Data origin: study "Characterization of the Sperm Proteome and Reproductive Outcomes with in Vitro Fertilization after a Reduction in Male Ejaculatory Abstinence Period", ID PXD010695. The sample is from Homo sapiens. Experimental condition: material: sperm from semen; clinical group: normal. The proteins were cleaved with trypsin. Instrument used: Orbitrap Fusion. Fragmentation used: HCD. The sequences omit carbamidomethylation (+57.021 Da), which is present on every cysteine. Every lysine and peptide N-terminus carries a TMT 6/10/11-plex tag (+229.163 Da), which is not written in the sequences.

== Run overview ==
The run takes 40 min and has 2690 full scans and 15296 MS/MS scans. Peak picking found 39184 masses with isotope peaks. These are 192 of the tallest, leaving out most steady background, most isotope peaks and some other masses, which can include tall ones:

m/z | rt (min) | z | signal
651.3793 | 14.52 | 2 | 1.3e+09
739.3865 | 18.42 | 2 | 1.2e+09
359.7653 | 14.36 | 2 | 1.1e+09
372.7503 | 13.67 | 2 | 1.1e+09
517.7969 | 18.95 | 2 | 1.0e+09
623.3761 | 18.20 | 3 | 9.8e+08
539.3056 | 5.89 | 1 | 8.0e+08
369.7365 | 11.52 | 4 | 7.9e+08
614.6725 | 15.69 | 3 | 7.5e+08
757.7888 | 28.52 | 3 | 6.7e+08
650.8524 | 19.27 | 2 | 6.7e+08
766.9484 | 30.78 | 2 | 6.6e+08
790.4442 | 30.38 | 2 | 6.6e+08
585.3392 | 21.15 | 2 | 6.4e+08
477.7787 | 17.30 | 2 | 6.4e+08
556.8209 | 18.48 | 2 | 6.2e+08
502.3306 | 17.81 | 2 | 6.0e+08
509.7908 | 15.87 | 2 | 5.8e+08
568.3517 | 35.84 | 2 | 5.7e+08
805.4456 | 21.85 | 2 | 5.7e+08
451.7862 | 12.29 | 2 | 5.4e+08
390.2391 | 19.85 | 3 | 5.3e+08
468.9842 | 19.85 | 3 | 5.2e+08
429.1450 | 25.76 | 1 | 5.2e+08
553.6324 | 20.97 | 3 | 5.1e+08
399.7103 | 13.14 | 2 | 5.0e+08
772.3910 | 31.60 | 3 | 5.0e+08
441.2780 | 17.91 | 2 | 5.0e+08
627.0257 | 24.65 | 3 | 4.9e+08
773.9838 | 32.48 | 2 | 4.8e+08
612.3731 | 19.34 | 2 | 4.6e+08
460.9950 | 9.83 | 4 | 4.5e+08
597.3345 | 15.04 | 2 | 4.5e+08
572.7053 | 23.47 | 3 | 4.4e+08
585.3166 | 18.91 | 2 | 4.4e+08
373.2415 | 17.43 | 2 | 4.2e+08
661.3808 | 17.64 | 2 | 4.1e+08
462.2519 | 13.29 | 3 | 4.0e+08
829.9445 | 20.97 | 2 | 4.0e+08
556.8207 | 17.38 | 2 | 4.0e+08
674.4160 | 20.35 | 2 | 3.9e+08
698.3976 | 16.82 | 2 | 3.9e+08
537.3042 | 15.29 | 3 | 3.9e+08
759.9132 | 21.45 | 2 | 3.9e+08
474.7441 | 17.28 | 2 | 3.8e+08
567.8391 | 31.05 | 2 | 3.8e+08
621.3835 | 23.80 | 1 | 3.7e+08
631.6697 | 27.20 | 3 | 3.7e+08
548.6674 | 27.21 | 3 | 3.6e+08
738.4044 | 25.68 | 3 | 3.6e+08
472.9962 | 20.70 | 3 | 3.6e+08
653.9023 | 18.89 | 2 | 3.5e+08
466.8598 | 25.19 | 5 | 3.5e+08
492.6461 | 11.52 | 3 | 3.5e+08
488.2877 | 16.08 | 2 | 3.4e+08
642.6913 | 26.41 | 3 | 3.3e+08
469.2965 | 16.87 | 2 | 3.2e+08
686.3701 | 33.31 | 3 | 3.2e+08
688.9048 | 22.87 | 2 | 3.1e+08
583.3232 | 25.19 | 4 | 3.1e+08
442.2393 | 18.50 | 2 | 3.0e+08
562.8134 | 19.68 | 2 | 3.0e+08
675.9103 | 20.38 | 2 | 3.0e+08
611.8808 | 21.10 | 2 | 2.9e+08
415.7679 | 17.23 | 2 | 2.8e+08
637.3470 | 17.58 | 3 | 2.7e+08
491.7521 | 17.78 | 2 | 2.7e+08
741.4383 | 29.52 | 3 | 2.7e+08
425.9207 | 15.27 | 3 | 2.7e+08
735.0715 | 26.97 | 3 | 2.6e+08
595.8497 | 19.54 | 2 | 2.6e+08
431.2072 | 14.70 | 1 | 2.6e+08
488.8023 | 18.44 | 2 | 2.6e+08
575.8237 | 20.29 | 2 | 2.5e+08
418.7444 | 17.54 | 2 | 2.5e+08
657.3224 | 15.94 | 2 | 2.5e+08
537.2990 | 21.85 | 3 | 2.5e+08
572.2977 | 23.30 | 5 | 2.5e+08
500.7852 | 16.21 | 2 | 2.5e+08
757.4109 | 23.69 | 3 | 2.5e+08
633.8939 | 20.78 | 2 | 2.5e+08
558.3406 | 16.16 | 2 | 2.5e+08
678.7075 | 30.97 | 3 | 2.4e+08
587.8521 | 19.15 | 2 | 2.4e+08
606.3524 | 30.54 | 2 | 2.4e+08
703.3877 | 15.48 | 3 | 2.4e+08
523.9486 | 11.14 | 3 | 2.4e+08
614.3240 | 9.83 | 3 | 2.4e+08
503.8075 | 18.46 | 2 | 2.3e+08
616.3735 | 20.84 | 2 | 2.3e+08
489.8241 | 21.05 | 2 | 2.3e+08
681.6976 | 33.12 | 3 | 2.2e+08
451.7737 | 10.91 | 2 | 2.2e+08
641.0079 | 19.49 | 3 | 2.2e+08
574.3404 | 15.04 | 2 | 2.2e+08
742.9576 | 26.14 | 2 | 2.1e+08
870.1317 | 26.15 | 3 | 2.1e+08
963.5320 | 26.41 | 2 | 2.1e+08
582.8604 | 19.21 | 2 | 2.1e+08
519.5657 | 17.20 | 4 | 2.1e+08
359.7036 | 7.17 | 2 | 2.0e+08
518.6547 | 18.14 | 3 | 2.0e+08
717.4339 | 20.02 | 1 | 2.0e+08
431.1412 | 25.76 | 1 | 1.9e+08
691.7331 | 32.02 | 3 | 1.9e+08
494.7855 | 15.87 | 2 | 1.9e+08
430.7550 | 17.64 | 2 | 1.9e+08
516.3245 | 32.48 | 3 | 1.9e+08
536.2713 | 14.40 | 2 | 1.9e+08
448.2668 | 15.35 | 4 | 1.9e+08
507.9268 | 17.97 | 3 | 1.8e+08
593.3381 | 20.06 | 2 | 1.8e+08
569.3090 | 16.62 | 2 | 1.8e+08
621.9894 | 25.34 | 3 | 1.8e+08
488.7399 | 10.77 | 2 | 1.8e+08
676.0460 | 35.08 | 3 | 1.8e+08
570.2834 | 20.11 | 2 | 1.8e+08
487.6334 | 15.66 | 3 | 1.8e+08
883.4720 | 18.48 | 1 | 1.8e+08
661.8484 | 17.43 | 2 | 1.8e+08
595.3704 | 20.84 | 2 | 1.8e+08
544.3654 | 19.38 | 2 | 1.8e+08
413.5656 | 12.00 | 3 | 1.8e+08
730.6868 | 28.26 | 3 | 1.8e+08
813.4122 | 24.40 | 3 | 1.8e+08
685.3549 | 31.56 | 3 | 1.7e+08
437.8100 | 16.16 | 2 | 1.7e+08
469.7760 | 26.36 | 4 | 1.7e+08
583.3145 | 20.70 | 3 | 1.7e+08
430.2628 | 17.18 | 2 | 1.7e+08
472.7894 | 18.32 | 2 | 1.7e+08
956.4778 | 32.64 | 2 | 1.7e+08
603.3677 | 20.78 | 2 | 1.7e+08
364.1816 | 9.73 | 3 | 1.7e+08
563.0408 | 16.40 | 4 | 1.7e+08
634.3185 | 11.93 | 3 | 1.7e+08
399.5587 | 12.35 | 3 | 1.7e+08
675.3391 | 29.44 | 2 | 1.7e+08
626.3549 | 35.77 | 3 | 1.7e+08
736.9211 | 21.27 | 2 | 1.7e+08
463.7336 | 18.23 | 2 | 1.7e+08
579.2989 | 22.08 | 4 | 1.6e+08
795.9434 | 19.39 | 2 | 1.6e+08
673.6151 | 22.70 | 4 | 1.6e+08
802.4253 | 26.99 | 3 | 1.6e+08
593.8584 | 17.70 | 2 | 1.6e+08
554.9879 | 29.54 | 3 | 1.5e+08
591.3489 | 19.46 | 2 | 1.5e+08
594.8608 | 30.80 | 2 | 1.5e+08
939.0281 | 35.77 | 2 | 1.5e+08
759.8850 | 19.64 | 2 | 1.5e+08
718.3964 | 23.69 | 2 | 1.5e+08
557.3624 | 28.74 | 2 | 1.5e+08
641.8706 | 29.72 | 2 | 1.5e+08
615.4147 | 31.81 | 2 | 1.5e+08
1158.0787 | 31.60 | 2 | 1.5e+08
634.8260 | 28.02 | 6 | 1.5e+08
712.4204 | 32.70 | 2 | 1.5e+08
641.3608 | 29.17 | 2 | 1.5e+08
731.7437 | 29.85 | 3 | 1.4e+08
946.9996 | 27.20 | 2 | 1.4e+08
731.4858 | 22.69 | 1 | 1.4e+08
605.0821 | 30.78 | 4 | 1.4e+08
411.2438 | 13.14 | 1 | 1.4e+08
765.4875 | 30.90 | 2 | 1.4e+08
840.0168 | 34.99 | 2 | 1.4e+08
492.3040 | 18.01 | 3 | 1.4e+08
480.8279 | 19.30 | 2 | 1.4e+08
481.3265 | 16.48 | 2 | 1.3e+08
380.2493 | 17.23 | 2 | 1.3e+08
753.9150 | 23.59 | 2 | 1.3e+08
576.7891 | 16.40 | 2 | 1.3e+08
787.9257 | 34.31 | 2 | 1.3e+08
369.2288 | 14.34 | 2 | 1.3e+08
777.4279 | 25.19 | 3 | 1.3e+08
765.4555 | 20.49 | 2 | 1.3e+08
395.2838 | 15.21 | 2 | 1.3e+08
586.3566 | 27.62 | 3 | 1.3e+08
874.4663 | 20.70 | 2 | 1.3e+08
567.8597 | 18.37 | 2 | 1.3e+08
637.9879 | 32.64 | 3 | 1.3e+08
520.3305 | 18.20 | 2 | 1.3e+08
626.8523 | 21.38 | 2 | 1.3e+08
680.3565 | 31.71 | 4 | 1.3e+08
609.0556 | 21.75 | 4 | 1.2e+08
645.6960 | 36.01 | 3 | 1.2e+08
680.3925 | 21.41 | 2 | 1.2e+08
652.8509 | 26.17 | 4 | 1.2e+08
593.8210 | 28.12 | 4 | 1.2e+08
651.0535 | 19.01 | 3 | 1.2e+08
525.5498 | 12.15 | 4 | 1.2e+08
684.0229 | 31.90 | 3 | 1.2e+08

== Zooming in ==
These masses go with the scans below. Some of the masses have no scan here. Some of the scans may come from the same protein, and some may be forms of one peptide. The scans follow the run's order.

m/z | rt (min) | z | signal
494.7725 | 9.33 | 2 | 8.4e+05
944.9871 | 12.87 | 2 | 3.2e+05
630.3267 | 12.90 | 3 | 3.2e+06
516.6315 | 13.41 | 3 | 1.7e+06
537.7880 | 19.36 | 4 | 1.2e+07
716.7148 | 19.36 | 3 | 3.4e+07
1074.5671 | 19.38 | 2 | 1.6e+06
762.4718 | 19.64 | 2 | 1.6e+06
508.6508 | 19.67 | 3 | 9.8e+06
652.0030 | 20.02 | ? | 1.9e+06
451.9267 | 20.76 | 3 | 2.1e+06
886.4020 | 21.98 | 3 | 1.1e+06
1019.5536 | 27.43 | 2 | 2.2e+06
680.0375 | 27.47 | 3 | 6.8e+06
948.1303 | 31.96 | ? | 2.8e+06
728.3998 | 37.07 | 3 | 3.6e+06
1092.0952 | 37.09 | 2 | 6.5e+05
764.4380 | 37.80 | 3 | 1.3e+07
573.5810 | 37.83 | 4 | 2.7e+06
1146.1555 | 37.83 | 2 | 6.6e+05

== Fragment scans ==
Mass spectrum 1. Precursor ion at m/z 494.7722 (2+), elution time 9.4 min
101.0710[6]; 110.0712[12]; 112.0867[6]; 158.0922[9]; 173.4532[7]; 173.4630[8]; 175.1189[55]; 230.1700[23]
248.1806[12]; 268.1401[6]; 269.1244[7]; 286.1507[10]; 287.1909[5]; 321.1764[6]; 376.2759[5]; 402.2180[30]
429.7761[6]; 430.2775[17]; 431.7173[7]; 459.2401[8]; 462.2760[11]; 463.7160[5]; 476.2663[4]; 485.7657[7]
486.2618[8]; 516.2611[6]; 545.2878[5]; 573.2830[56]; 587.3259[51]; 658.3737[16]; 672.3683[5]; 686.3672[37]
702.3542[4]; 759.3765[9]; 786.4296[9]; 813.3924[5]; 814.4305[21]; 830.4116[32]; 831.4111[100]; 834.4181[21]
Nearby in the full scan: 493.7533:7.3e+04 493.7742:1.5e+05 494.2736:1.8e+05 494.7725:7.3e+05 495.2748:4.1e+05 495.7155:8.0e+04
Peptide call: GDGNLQR
Match probability: 0.99
Not ruled out: none
Peaks accounted for: imm(Q) = 101.0710; imm(R-17) = 112.0867; y1-17 = 158.0922; y1 = 175.1189; intact tag = 230.1700; y2-17 = 286.1507; b1 = 287.1909; b2 = 402.2180; b3 = 459.2401; precursor-18^2 = 485.7657; precursor-17^2 = 486.2618; a4 = 545.2878; b4 = 573.2830; y5 = 587.3259; a5 = 658.3737; b5 = 686.3672; y6 = 702.3542; a6 = 786.4296; b6 = 814.4305

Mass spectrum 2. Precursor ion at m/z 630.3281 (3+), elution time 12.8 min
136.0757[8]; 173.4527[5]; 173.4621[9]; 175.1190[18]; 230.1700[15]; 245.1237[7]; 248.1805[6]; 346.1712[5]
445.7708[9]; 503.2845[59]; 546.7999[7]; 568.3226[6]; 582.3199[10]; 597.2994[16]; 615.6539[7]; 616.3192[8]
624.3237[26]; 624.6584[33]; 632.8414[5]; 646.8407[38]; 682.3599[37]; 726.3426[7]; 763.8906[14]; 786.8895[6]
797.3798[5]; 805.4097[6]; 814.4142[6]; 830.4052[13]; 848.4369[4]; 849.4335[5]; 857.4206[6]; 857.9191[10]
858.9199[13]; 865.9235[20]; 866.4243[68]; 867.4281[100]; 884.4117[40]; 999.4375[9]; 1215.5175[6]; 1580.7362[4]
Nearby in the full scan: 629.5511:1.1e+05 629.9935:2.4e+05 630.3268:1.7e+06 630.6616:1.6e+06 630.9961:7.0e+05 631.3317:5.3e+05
Peptide call: SKSEDSAEAYTSR
Match probability: 0.99
Not ruled out: none
Peaks accounted for: imm(Y) = 136.0757; y1 = 175.1190; intact tag = 230.1700; y2-17 = 245.1237; y3-17 = 346.1712; b4^2 = 445.7708; b5^2 = 503.2845; b6^2 = 546.7999; b7^2 = 582.3199; y5 = 597.2994; precursor-18^3 = 624.3237; precursor-18^3+i = 624.6584; b8^2 = 646.8407; b9^2 = 682.3599; y6 = 726.3426; b10^2 = 763.8906; y12^2 = 786.8895; y7 = 797.3798; b11-18^2 = 805.4097; b11^2 = 814.4142; y8 = 884.4117; y9 = 999.4375; y11 = 1215.5175

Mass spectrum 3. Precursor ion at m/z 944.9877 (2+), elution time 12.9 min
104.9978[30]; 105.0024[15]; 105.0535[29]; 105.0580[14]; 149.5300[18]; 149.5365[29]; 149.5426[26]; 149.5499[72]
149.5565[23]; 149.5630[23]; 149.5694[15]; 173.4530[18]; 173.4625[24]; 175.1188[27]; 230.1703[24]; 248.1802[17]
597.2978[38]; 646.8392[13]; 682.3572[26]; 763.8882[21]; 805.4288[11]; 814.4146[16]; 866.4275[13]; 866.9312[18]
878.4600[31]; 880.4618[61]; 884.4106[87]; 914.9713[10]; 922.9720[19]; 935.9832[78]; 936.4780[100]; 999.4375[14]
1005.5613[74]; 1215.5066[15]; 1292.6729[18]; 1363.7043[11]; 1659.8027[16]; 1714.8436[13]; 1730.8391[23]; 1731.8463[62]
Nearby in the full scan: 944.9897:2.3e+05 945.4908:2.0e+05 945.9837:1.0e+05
The same neutral mass as scan 2, at another charge and at about the same time. The peaks in common include scan 2's b9^2, b10^2, b11^2, y1, y5, y8, y9 and y11.
Peptide call: SKSEDSAEAYTSR
Match probability: 0.99
Not ruled out: none
Peaks accounted for: y1 = 175.1188; intact tag = 230.1703; y5 = 597.2978; b8^2 = 646.8392; b9^2 = 682.3572; b10^2 = 763.8882; b11^2 = 814.4146; y8 = 884.4106; precursor-18^2 = 935.9832; precursor-17^2 = 936.4780; y9 = 999.4375; b5 = 1005.5613; y11 = 1215.5066; b8 = 1292.6729; b9 = 1363.7043; b12 = 1714.8436

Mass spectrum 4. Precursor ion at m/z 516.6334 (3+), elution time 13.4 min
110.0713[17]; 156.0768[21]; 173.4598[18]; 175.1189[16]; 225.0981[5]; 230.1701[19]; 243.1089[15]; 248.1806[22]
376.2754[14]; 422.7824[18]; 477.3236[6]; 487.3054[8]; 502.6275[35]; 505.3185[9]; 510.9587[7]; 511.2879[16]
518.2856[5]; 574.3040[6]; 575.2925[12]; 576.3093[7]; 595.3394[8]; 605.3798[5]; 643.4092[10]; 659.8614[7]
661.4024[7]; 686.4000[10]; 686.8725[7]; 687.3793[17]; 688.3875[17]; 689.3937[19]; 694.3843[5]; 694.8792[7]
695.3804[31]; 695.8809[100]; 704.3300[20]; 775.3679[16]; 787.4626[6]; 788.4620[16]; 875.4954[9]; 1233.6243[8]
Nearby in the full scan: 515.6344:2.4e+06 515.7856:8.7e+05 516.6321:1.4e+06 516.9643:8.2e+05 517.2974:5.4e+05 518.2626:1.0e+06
Peptide call: ESEEALQKR
Match probability: 0.99
Not ruled out: none
Peaks accounted for: y1 = 175.1189; intact tag = 230.1701; y5^2 = 422.7824; y6^2 = 487.3054; precursor-17^3 = 510.9587; b3 = 575.2925; y8^2 = 595.3394; y3-17 = 643.4092; b4 = 704.3300; b5 = 775.3679

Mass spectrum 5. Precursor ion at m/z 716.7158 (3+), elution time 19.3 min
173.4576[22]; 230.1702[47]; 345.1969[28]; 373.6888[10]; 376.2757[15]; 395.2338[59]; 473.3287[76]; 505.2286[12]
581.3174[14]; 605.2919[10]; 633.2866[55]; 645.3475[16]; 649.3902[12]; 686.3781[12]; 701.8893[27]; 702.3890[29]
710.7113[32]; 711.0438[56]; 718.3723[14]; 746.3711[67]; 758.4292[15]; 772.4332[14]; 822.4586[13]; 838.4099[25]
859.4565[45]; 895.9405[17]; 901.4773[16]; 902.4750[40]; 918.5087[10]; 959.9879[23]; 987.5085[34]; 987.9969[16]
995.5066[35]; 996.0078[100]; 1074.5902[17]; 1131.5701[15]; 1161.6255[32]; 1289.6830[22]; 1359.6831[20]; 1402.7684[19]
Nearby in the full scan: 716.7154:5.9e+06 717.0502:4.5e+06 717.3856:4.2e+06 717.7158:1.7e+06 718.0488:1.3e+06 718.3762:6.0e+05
Peptide call: DCQILQSGVECRPK
Match probability: 0.99
Not ruled out: none
Peaks accounted for: intact tag = 230.1702; b1 = 345.1969; y1 = 376.2757; y4^2 = 395.2338; y2 = 473.3287; b2 = 505.2286; y8^2 = 581.3174; a3 = 605.2919; b3 = 633.2866; y9^2 = 645.3475; y10^2 = 701.8893; y10^2+i = 702.3890; precursor-18^3 = 710.7113; precursor-17^3 = 711.0438; a4 = 718.3723; b4 = 746.3711; y11^2 = 758.4292; y4-17 = 772.4332; y12^2 = 822.4586; b12^2 = 838.4099; b5 = 859.4565; y5-17 = 901.4773; y13^2 = 902.4750; y5 = 918.5087; b6 = 987.5085; y7 = 1074.5902; b8 = 1131.5701; y8 = 1161.6255; y9 = 1289.6830; b10 = 1359.6831; y10 = 1402.7684

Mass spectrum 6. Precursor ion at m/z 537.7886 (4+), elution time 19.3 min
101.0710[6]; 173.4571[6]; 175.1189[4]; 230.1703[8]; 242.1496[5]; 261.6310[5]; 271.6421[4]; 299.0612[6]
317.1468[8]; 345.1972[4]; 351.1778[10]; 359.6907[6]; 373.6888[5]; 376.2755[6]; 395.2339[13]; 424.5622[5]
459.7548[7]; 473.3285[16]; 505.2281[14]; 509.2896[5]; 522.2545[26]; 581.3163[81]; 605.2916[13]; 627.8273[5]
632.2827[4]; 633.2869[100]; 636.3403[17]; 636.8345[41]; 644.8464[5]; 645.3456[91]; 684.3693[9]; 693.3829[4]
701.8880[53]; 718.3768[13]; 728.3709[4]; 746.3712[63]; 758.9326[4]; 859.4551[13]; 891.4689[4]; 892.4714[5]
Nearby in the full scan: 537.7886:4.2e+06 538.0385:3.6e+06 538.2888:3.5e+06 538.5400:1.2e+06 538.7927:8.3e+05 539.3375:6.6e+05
The same neutral mass as scan 5, in a different charge state and at about the same time. Recurring here: scan 5's b4, b5, y1, y2, y4^2, y8^2, y9^2 and y10^2.
Peptide call: DCQILQSGVECRPK
Match probability: 0.99
Not ruled out: none
Peaks accounted for: imm(Q) = 101.0710; intact tag = 230.1703; int QI = 242.1496; b1 = 345.1972; y1 = 376.2755; y4^2 = 395.2339; y5^2 = 459.7548; y2 = 473.3285; b2 = 505.2281; y6^2 = 509.2896; y8^2 = 581.3163; a3 = 605.2916; b3 = 633.2869; y9-18^2 = 636.3403; y9-17^2 = 636.8345; y9^2 = 645.3456; y10^2 = 701.8880; a4 = 718.3768; b4 = 746.3712; b5 = 859.4551

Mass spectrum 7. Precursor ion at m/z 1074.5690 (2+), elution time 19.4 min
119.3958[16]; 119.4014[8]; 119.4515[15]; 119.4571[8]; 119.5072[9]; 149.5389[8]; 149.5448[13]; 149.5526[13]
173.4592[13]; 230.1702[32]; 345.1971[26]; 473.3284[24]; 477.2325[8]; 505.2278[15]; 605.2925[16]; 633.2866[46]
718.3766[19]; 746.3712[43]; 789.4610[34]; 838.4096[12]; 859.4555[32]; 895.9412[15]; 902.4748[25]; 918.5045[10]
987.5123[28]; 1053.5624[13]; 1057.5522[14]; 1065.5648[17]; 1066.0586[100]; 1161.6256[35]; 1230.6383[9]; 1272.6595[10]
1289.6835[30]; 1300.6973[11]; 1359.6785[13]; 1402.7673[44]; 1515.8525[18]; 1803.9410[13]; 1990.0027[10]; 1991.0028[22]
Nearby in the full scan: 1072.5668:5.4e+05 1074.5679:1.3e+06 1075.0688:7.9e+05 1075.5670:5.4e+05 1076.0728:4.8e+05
Same neutral mass as scan 6, in a different charge state and at about the same time. Shared peaks include that scan's b1, b2, b3, b4, b5 and y2.
Peptide call: DCQILQSGVECRPK
Match probability: 0.99
Not ruled out: none
Peaks accounted for: intact tag = 230.1702; b1 = 345.1971; y2 = 473.3284; a2 = 477.2325; b2 = 505.2278; a3 = 605.2925; b3 = 633.2866; a4 = 718.3766; b4 = 746.3712; y4 = 789.4610; b12^2 = 838.4096; b5 = 859.4555; y13^2 = 902.4748; y5 = 918.5045; b6 = 987.5123; precursor-18^2 = 1065.5648; precursor-17^2 = 1066.0586; y8 = 1161.6256; b9 = 1230.6383; y9-17 = 1272.6595; y9 = 1289.6835; b10 = 1359.6785; y10 = 1402.7673; y11 = 1515.8525; y13 = 1803.9410

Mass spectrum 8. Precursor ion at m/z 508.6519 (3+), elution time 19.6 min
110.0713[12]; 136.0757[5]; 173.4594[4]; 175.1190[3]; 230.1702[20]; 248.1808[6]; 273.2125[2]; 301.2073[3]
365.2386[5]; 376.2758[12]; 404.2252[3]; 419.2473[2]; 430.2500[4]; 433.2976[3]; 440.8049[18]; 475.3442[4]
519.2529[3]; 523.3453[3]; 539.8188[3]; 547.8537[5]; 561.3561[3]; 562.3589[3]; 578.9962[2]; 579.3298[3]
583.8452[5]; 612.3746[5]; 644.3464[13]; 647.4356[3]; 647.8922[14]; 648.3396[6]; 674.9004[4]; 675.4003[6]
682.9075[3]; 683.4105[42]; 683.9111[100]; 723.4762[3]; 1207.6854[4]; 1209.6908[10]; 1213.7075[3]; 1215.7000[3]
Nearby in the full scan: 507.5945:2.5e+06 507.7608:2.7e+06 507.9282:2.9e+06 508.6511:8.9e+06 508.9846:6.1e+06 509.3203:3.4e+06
Peptide call: AEVDKFK
Match probability: 0.99
Not ruled out: none
Peaks accounted for: intact tag = 230.1702; a1 = 273.2125; b1 = 301.2073; y1 = 376.2758; b2 = 430.2500; y3^2 = 440.8049; y2 = 523.3453; y5^2 = 547.8537; y6^2 = 612.3746; b4 = 644.3464

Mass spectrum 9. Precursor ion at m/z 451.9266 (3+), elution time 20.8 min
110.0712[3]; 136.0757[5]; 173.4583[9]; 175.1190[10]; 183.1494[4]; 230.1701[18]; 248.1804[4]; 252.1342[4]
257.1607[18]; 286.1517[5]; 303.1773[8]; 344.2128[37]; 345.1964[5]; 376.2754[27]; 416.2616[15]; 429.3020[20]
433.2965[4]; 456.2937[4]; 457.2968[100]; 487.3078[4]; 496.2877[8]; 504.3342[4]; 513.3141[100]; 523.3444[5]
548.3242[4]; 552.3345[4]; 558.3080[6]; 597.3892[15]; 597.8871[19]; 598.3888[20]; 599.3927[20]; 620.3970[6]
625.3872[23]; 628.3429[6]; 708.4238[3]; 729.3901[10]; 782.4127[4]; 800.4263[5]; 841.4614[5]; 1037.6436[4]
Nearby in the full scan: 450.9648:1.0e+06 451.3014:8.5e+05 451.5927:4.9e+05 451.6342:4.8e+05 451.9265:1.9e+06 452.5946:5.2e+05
Peptide call: NLPATDPLQR
Match probability: 0.99
Not ruled out: none
Peaks accounted for: y1 = 175.1190; intact tag = 230.1701; y4^2 = 257.1607; y2-17 = 286.1517; y2 = 303.1773; b1 = 344.2128; y3 = 416.2616; a2 = 429.3020; b2 = 457.2968; y4-17 = 496.2877; y4 = 513.3141; a4 = 597.3892; b4 = 625.3872; y5 = 628.3429; b5-18 = 708.4238; y6 = 729.3901; y7-18 = 782.4127; y7 = 800.4263; b6 = 841.4614

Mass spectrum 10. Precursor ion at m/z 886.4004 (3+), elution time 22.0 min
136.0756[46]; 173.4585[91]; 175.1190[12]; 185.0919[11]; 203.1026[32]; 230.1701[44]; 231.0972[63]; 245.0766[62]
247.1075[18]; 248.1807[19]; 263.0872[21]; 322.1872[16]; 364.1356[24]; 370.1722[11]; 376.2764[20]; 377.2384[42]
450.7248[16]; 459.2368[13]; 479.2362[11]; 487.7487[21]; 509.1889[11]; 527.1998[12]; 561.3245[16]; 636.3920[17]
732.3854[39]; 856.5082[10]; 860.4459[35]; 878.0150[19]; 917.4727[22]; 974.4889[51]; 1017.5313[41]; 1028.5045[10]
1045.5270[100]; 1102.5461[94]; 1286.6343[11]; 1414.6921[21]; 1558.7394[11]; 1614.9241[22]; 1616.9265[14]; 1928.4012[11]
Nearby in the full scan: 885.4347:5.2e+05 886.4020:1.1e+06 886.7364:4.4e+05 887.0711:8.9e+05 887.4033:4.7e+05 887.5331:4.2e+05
Peptide call: FPSGNQGGAGPSQGSGGGTGGSVYTED
Match probability: 0.99
Not ruled out: none
Peaks accounted for: imm(Y) = 136.0756; int PS = 185.0919; int TE-28 = 203.1026; intact tag = 230.1701; int TE = 231.0972; y2-18 = 245.0766; y2 = 263.0872; y3 = 364.1356; int GPSQ = 370.1722; b1 = 377.2384; y4-18 = 509.1889; y4 = 527.1998; b3 = 561.3245; b5 = 732.3854; b6 = 860.4459; b7 = 917.4727; b8 = 974.4889; a9 = 1017.5313; b9-17 = 1028.5045; b9 = 1045.5270; b10 = 1102.5461; b12 = 1286.6343; b13 = 1414.6921; b15 = 1558.7394

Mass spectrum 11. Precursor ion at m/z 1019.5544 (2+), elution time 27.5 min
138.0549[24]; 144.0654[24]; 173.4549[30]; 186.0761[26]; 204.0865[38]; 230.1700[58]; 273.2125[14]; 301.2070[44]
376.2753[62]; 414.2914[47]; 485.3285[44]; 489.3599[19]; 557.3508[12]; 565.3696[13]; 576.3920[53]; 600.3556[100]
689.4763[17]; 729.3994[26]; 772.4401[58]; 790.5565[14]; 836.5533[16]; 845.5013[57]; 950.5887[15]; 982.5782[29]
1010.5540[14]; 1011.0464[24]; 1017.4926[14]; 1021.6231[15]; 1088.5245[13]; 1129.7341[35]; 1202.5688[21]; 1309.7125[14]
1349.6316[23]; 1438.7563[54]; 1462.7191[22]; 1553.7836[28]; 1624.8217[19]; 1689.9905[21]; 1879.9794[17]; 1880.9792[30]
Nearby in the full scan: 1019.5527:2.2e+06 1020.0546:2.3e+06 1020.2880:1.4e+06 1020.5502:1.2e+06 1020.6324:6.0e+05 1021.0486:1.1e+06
Peptide call: AIAN(+0.98)ECQANFISIK
Match probability: 0.99
Not ruled out: none
Peaks accounted for: intact tag = 230.1700; a1 = 273.2125; b1 = 301.2070; y1 = 376.2753; b2 = 414.2914; b3 = 485.3285; y2 = 489.3599; y3 = 576.3920; b4 = 600.3556; y4 = 689.4763; b5 = 729.3994; y6 = 950.5887; precursor-18^2 = 1010.5540; precursor-17^2 = 1011.0464; b7 = 1017.4926; y7 = 1021.6231; b8 = 1088.5245; b9 = 1202.5688; y9 = 1309.7125; b10 = 1349.6316; y10 = 1438.7563; b11 = 1462.7191; y11 = 1553.7836; y12 = 1624.8217

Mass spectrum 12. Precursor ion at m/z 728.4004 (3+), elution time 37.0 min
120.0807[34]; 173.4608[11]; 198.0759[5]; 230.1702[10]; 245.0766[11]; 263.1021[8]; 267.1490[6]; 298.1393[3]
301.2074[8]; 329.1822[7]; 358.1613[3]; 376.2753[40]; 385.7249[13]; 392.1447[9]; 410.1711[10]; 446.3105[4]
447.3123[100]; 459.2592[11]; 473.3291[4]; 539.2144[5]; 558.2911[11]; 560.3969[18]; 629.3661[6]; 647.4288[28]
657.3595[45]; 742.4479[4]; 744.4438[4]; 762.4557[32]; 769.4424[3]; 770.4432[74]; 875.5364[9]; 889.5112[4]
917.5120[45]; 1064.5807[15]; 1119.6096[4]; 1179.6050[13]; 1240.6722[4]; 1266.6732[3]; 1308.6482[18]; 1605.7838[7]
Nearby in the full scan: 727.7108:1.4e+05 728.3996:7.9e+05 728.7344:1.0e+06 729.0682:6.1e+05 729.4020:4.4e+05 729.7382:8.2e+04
Peptide call: APCVLFFDELDSIAK
Match probability: 0.99
Not ruled out: none
Peaks accounted for: imm(F) = 120.0807; intact tag = 230.1702; int DE = 245.0766; int FD = 263.1021; b1 = 301.2074; int DEL = 358.1613; y1 = 376.2753; int FDE = 392.1447; int FFD = 410.1711; y2 = 447.3123; int FFDE = 539.2144; b3 = 558.2911; y3 = 560.3969; a4 = 629.3661; y4 = 647.4288; b4 = 657.3595; a5 = 742.4479; y5-18 = 744.4438; y5 = 762.4557; b5 = 770.4432; y6 = 875.5364; a6 = 889.5112; b6 = 917.5120; b7 = 1064.5807; y8 = 1119.6096; b8 = 1179.6050; y9 = 1266.6732; b9 = 1308.6482; b12-18 = 1605.7838

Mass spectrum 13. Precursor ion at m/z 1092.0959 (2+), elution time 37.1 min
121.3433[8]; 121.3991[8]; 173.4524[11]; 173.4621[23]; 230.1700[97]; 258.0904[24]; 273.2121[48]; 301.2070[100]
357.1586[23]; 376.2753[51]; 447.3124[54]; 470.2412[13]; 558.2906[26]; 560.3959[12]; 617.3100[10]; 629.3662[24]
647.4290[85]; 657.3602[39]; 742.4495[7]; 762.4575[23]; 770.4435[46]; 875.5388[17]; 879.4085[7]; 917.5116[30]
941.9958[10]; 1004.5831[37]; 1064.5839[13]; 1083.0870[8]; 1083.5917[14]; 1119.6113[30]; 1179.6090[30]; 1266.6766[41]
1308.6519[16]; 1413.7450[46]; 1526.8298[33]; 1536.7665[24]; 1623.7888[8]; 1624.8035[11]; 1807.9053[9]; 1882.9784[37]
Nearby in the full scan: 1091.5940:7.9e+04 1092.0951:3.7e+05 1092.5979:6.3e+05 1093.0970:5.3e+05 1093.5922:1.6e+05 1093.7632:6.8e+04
The same neutral mass as scan 12, at another charge and at about the same time. Recurring here: scan 12's y1, y2, y3, y4, y5, y6, y8 and y9.
Peptide call: APCVLFFDELDSIAK
Match probability: 0.99
Not ruled out: none
Peaks accounted for: intact tag = 230.1700; int PC = 258.0904; a1 = 273.2121; b1 = 301.2070; int PCV = 357.1586; y1 = 376.2753; y2 = 447.3124; int PCVL = 470.2412; b3 = 558.2906; y3 = 560.3959; int PCVLF = 617.3100; a4 = 629.3662; y4 = 647.4290; b4 = 657.3602; a5 = 742.4495; y5 = 762.4575; b5 = 770.4435; y6 = 875.5388; b6 = 917.5116; y14^2 = 941.9958; y7 = 1004.5831; b7 = 1064.5839; precursor-18^2 = 1083.0870; precursor-18^2+i = 1083.5917; y8 = 1119.6113; b8 = 1179.6090; y9 = 1266.6766; b9 = 1308.6519; y10 = 1413.7450; y11 = 1526.8298; b11 = 1536.7665; b12 = 1623.7888; b12+i = 1624.8035; b14 = 1807.9053; y14 = 1882.9784

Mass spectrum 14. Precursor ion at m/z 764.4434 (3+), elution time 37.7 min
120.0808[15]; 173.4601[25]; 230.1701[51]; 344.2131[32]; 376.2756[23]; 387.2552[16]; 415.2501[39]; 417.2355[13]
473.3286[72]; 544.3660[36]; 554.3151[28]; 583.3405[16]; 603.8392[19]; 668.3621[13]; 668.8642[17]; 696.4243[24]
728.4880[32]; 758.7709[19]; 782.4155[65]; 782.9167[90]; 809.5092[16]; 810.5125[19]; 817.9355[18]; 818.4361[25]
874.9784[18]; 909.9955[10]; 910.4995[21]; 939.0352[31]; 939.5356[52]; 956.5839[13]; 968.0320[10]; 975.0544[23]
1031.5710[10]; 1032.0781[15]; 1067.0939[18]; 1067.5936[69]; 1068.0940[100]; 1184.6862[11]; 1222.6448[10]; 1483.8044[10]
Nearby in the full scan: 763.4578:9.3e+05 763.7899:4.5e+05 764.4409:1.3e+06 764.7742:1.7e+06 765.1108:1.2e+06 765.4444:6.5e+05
Peptide call: NAPAIIFIDELDAIAPK and a sodium ion in place of a proton (+21.982 Da), position not fixed by the fragments
Match probability: 0.90
Not ruled out: none
Peaks accounted for: imm(F) = 120.0808; intact tag = 230.1701; b1 = 344.2131; y1 = 376.2756; a2 = 387.2552; b2 = 415.2501; y2 = 473.3286; y3 = 544.3660; y8^2 = 554.3151; b4 = 583.3405; b5 = 696.4243; y5 = 728.4880; precursor-17^3 = 758.7709; b6 = 809.5092; y15^2 = 939.0352; y15^2+i = 939.5356; b7 = 956.5839; b9 = 1184.6862; y9 = 1222.6448

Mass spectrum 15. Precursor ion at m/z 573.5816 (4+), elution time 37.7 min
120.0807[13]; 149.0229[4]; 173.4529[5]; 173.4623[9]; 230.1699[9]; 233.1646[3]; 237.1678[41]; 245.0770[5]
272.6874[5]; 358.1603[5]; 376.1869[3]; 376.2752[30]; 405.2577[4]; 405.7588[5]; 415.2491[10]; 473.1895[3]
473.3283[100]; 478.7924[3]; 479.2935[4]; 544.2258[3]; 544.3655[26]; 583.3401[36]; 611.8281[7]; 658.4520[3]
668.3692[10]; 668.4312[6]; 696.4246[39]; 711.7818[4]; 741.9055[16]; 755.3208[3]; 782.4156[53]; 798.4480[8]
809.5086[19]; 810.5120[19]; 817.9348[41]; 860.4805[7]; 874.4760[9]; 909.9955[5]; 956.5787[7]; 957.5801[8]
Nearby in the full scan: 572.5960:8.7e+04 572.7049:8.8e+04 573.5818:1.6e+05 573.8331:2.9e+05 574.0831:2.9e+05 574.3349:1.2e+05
The same neutral mass as scan 14, in a different charge state and at about the same time. Shared peaks include that scan's b2, b4, b5, b6, b7, y1, y2 and y3.
Peptide call: NAPAIIFIDELDAIAPK plus a sodium ion in place of a proton (+21.982 Da), site not determined
Match probability: 0.90
Not ruled out: none
Peaks accounted for: imm(F) = 120.0807; intact tag = 230.1699; y2^2 = 237.1678; y3^2 = 272.6874; int FID = 376.1869; y1 = 376.2752; b2 = 415.2491; y2 = 473.3283; y3 = 544.3655; b4 = 583.3401; y9^2 = 611.8281; y10^2 = 668.3692; a5 = 668.4312; b5 = 696.4246; y11^2 = 741.9055; y12^2 = 798.4480; b6 = 809.5086; b6+i = 810.5120; b7 = 956.5787; b7+i = 957.5801

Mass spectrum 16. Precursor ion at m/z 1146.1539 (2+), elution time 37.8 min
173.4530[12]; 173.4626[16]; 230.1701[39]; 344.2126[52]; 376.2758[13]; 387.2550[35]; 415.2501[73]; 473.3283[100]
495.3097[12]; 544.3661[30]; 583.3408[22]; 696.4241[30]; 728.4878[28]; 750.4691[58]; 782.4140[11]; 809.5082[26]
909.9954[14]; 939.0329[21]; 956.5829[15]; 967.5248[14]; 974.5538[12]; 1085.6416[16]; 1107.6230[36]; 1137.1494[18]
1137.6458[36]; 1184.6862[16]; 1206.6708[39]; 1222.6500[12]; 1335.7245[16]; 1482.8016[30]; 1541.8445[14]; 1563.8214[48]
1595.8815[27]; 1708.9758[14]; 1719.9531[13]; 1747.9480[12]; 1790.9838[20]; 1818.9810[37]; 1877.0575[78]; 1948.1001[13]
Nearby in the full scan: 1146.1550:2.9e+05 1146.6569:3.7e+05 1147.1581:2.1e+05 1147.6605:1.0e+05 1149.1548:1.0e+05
The same neutral mass as scan 15, in a different charge state and at about the same time. A modification may sit on another residue here, which would move the fragments between the two sites. Shared peaks include that scan's b2, b4, b5, b6, b7, y1, y2 and y3.
Peptide call: NAPAIIFIDELDAIAPK with a sodium ion in place of a proton (+21.982 Da) (unlocalised)
Match probability: 0.90
Not ruled out: none
Peaks accounted for: intact tag = 230.1701; b1 = 344.2126; y1 = 376.2758; a2 = 387.2550; b2 = 415.2501; y2 = 473.3283; y3 = 544.3661; b4 = 583.3408; b5 = 696.4241; y5 = 728.4878; b6 = 809.5082; y15^2 = 939.0329; b7 = 956.5829; y16^2 = 974.5538; y8 = 1085.6416; precursor-18^2 = 1137.1494; precursor-17^2 = 1137.6458; b9 = 1206.6708; y9 = 1222.6500; b10 = 1335.7245; y11 = 1482.8016; b12 = 1563.8214; y12 = 1595.8815; y13 = 1708.9758; a14 = 1719.9531; b14 = 1747.9480; a15 = 1790.9838; b15 = 1818.9810; y15 = 1877.0575; y16 = 1948.1001

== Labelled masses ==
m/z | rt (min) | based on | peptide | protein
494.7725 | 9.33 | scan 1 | GDGNLQR | PDE11A
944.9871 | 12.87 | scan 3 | SKSEDSAEAYTSR | ADAM32
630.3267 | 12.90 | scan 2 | SKSEDSAEAYTSR | ADAM32
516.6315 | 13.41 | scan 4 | ESEEALQKR | RRBP1
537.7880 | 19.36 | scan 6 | DCQILQSGVECRPK | ADAM32
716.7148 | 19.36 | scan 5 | DCQILQSGVECRPK | ADAM32
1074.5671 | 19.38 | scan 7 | DCQILQSGVECRPK | ADAM32
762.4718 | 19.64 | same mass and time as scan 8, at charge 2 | AEVDKFK | PDE11A
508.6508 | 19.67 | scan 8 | AEVDKFK | PDE11A
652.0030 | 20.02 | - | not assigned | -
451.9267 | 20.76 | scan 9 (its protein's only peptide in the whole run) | NLPATDPLQR | ECM1 (rests on one peptide)
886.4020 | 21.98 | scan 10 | FPSGNQGGAGPSQGSGGGTGGSVYTED | VCP
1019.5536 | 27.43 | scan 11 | AIAN(+0.98)ECQANFISIK | VCP
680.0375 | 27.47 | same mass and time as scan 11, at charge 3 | AIAN(+0.98)ECQANFISIK | VCP
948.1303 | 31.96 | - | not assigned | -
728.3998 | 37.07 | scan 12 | APCVLFFDELDSIAK | VCP
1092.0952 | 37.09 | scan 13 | APCVLFFDELDSIAK | VCP
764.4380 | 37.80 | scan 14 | NAPAIIFIDELDAIAPK with a sodium ion in place of a proton (+21.982 Da); the site is not settled | VCP
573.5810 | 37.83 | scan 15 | NAPAIIFIDELDAIAPK with a sodium ion in place of a proton (+21.982 Da); the site is not settled | VCP
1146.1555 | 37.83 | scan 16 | NAPAIIFIDELDAIAPK + a sodium ion in place of a proton (+21.982 Da) (site open) | VCP

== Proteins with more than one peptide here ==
- Scans 1 and 8: 2 peptides of Dual 3',5'-cyclic-AMP and -GMP phosphodiesterase 11A (PDE11A, Q9HCR9). These scans cover residues 108-114 and 590-596 of its 933 residues.
- Scans 2, 3, 5, 6 and 7: 2 peptides of Disintegrin and metalloproteinase domain-containing protein 32 (ADAM32, Q8TC27). These scans cover residues 440-453 and 761-773 of its 787 residues.
- Scans 10, 11, 12, 13, 14, 15 and 16: 4 peptides of Transitional endoplasmic reticulum ATPase (VCP, P55072). These scans cover residues 296-312, 530-543, 570-584 and 773-799 of its 806 residues.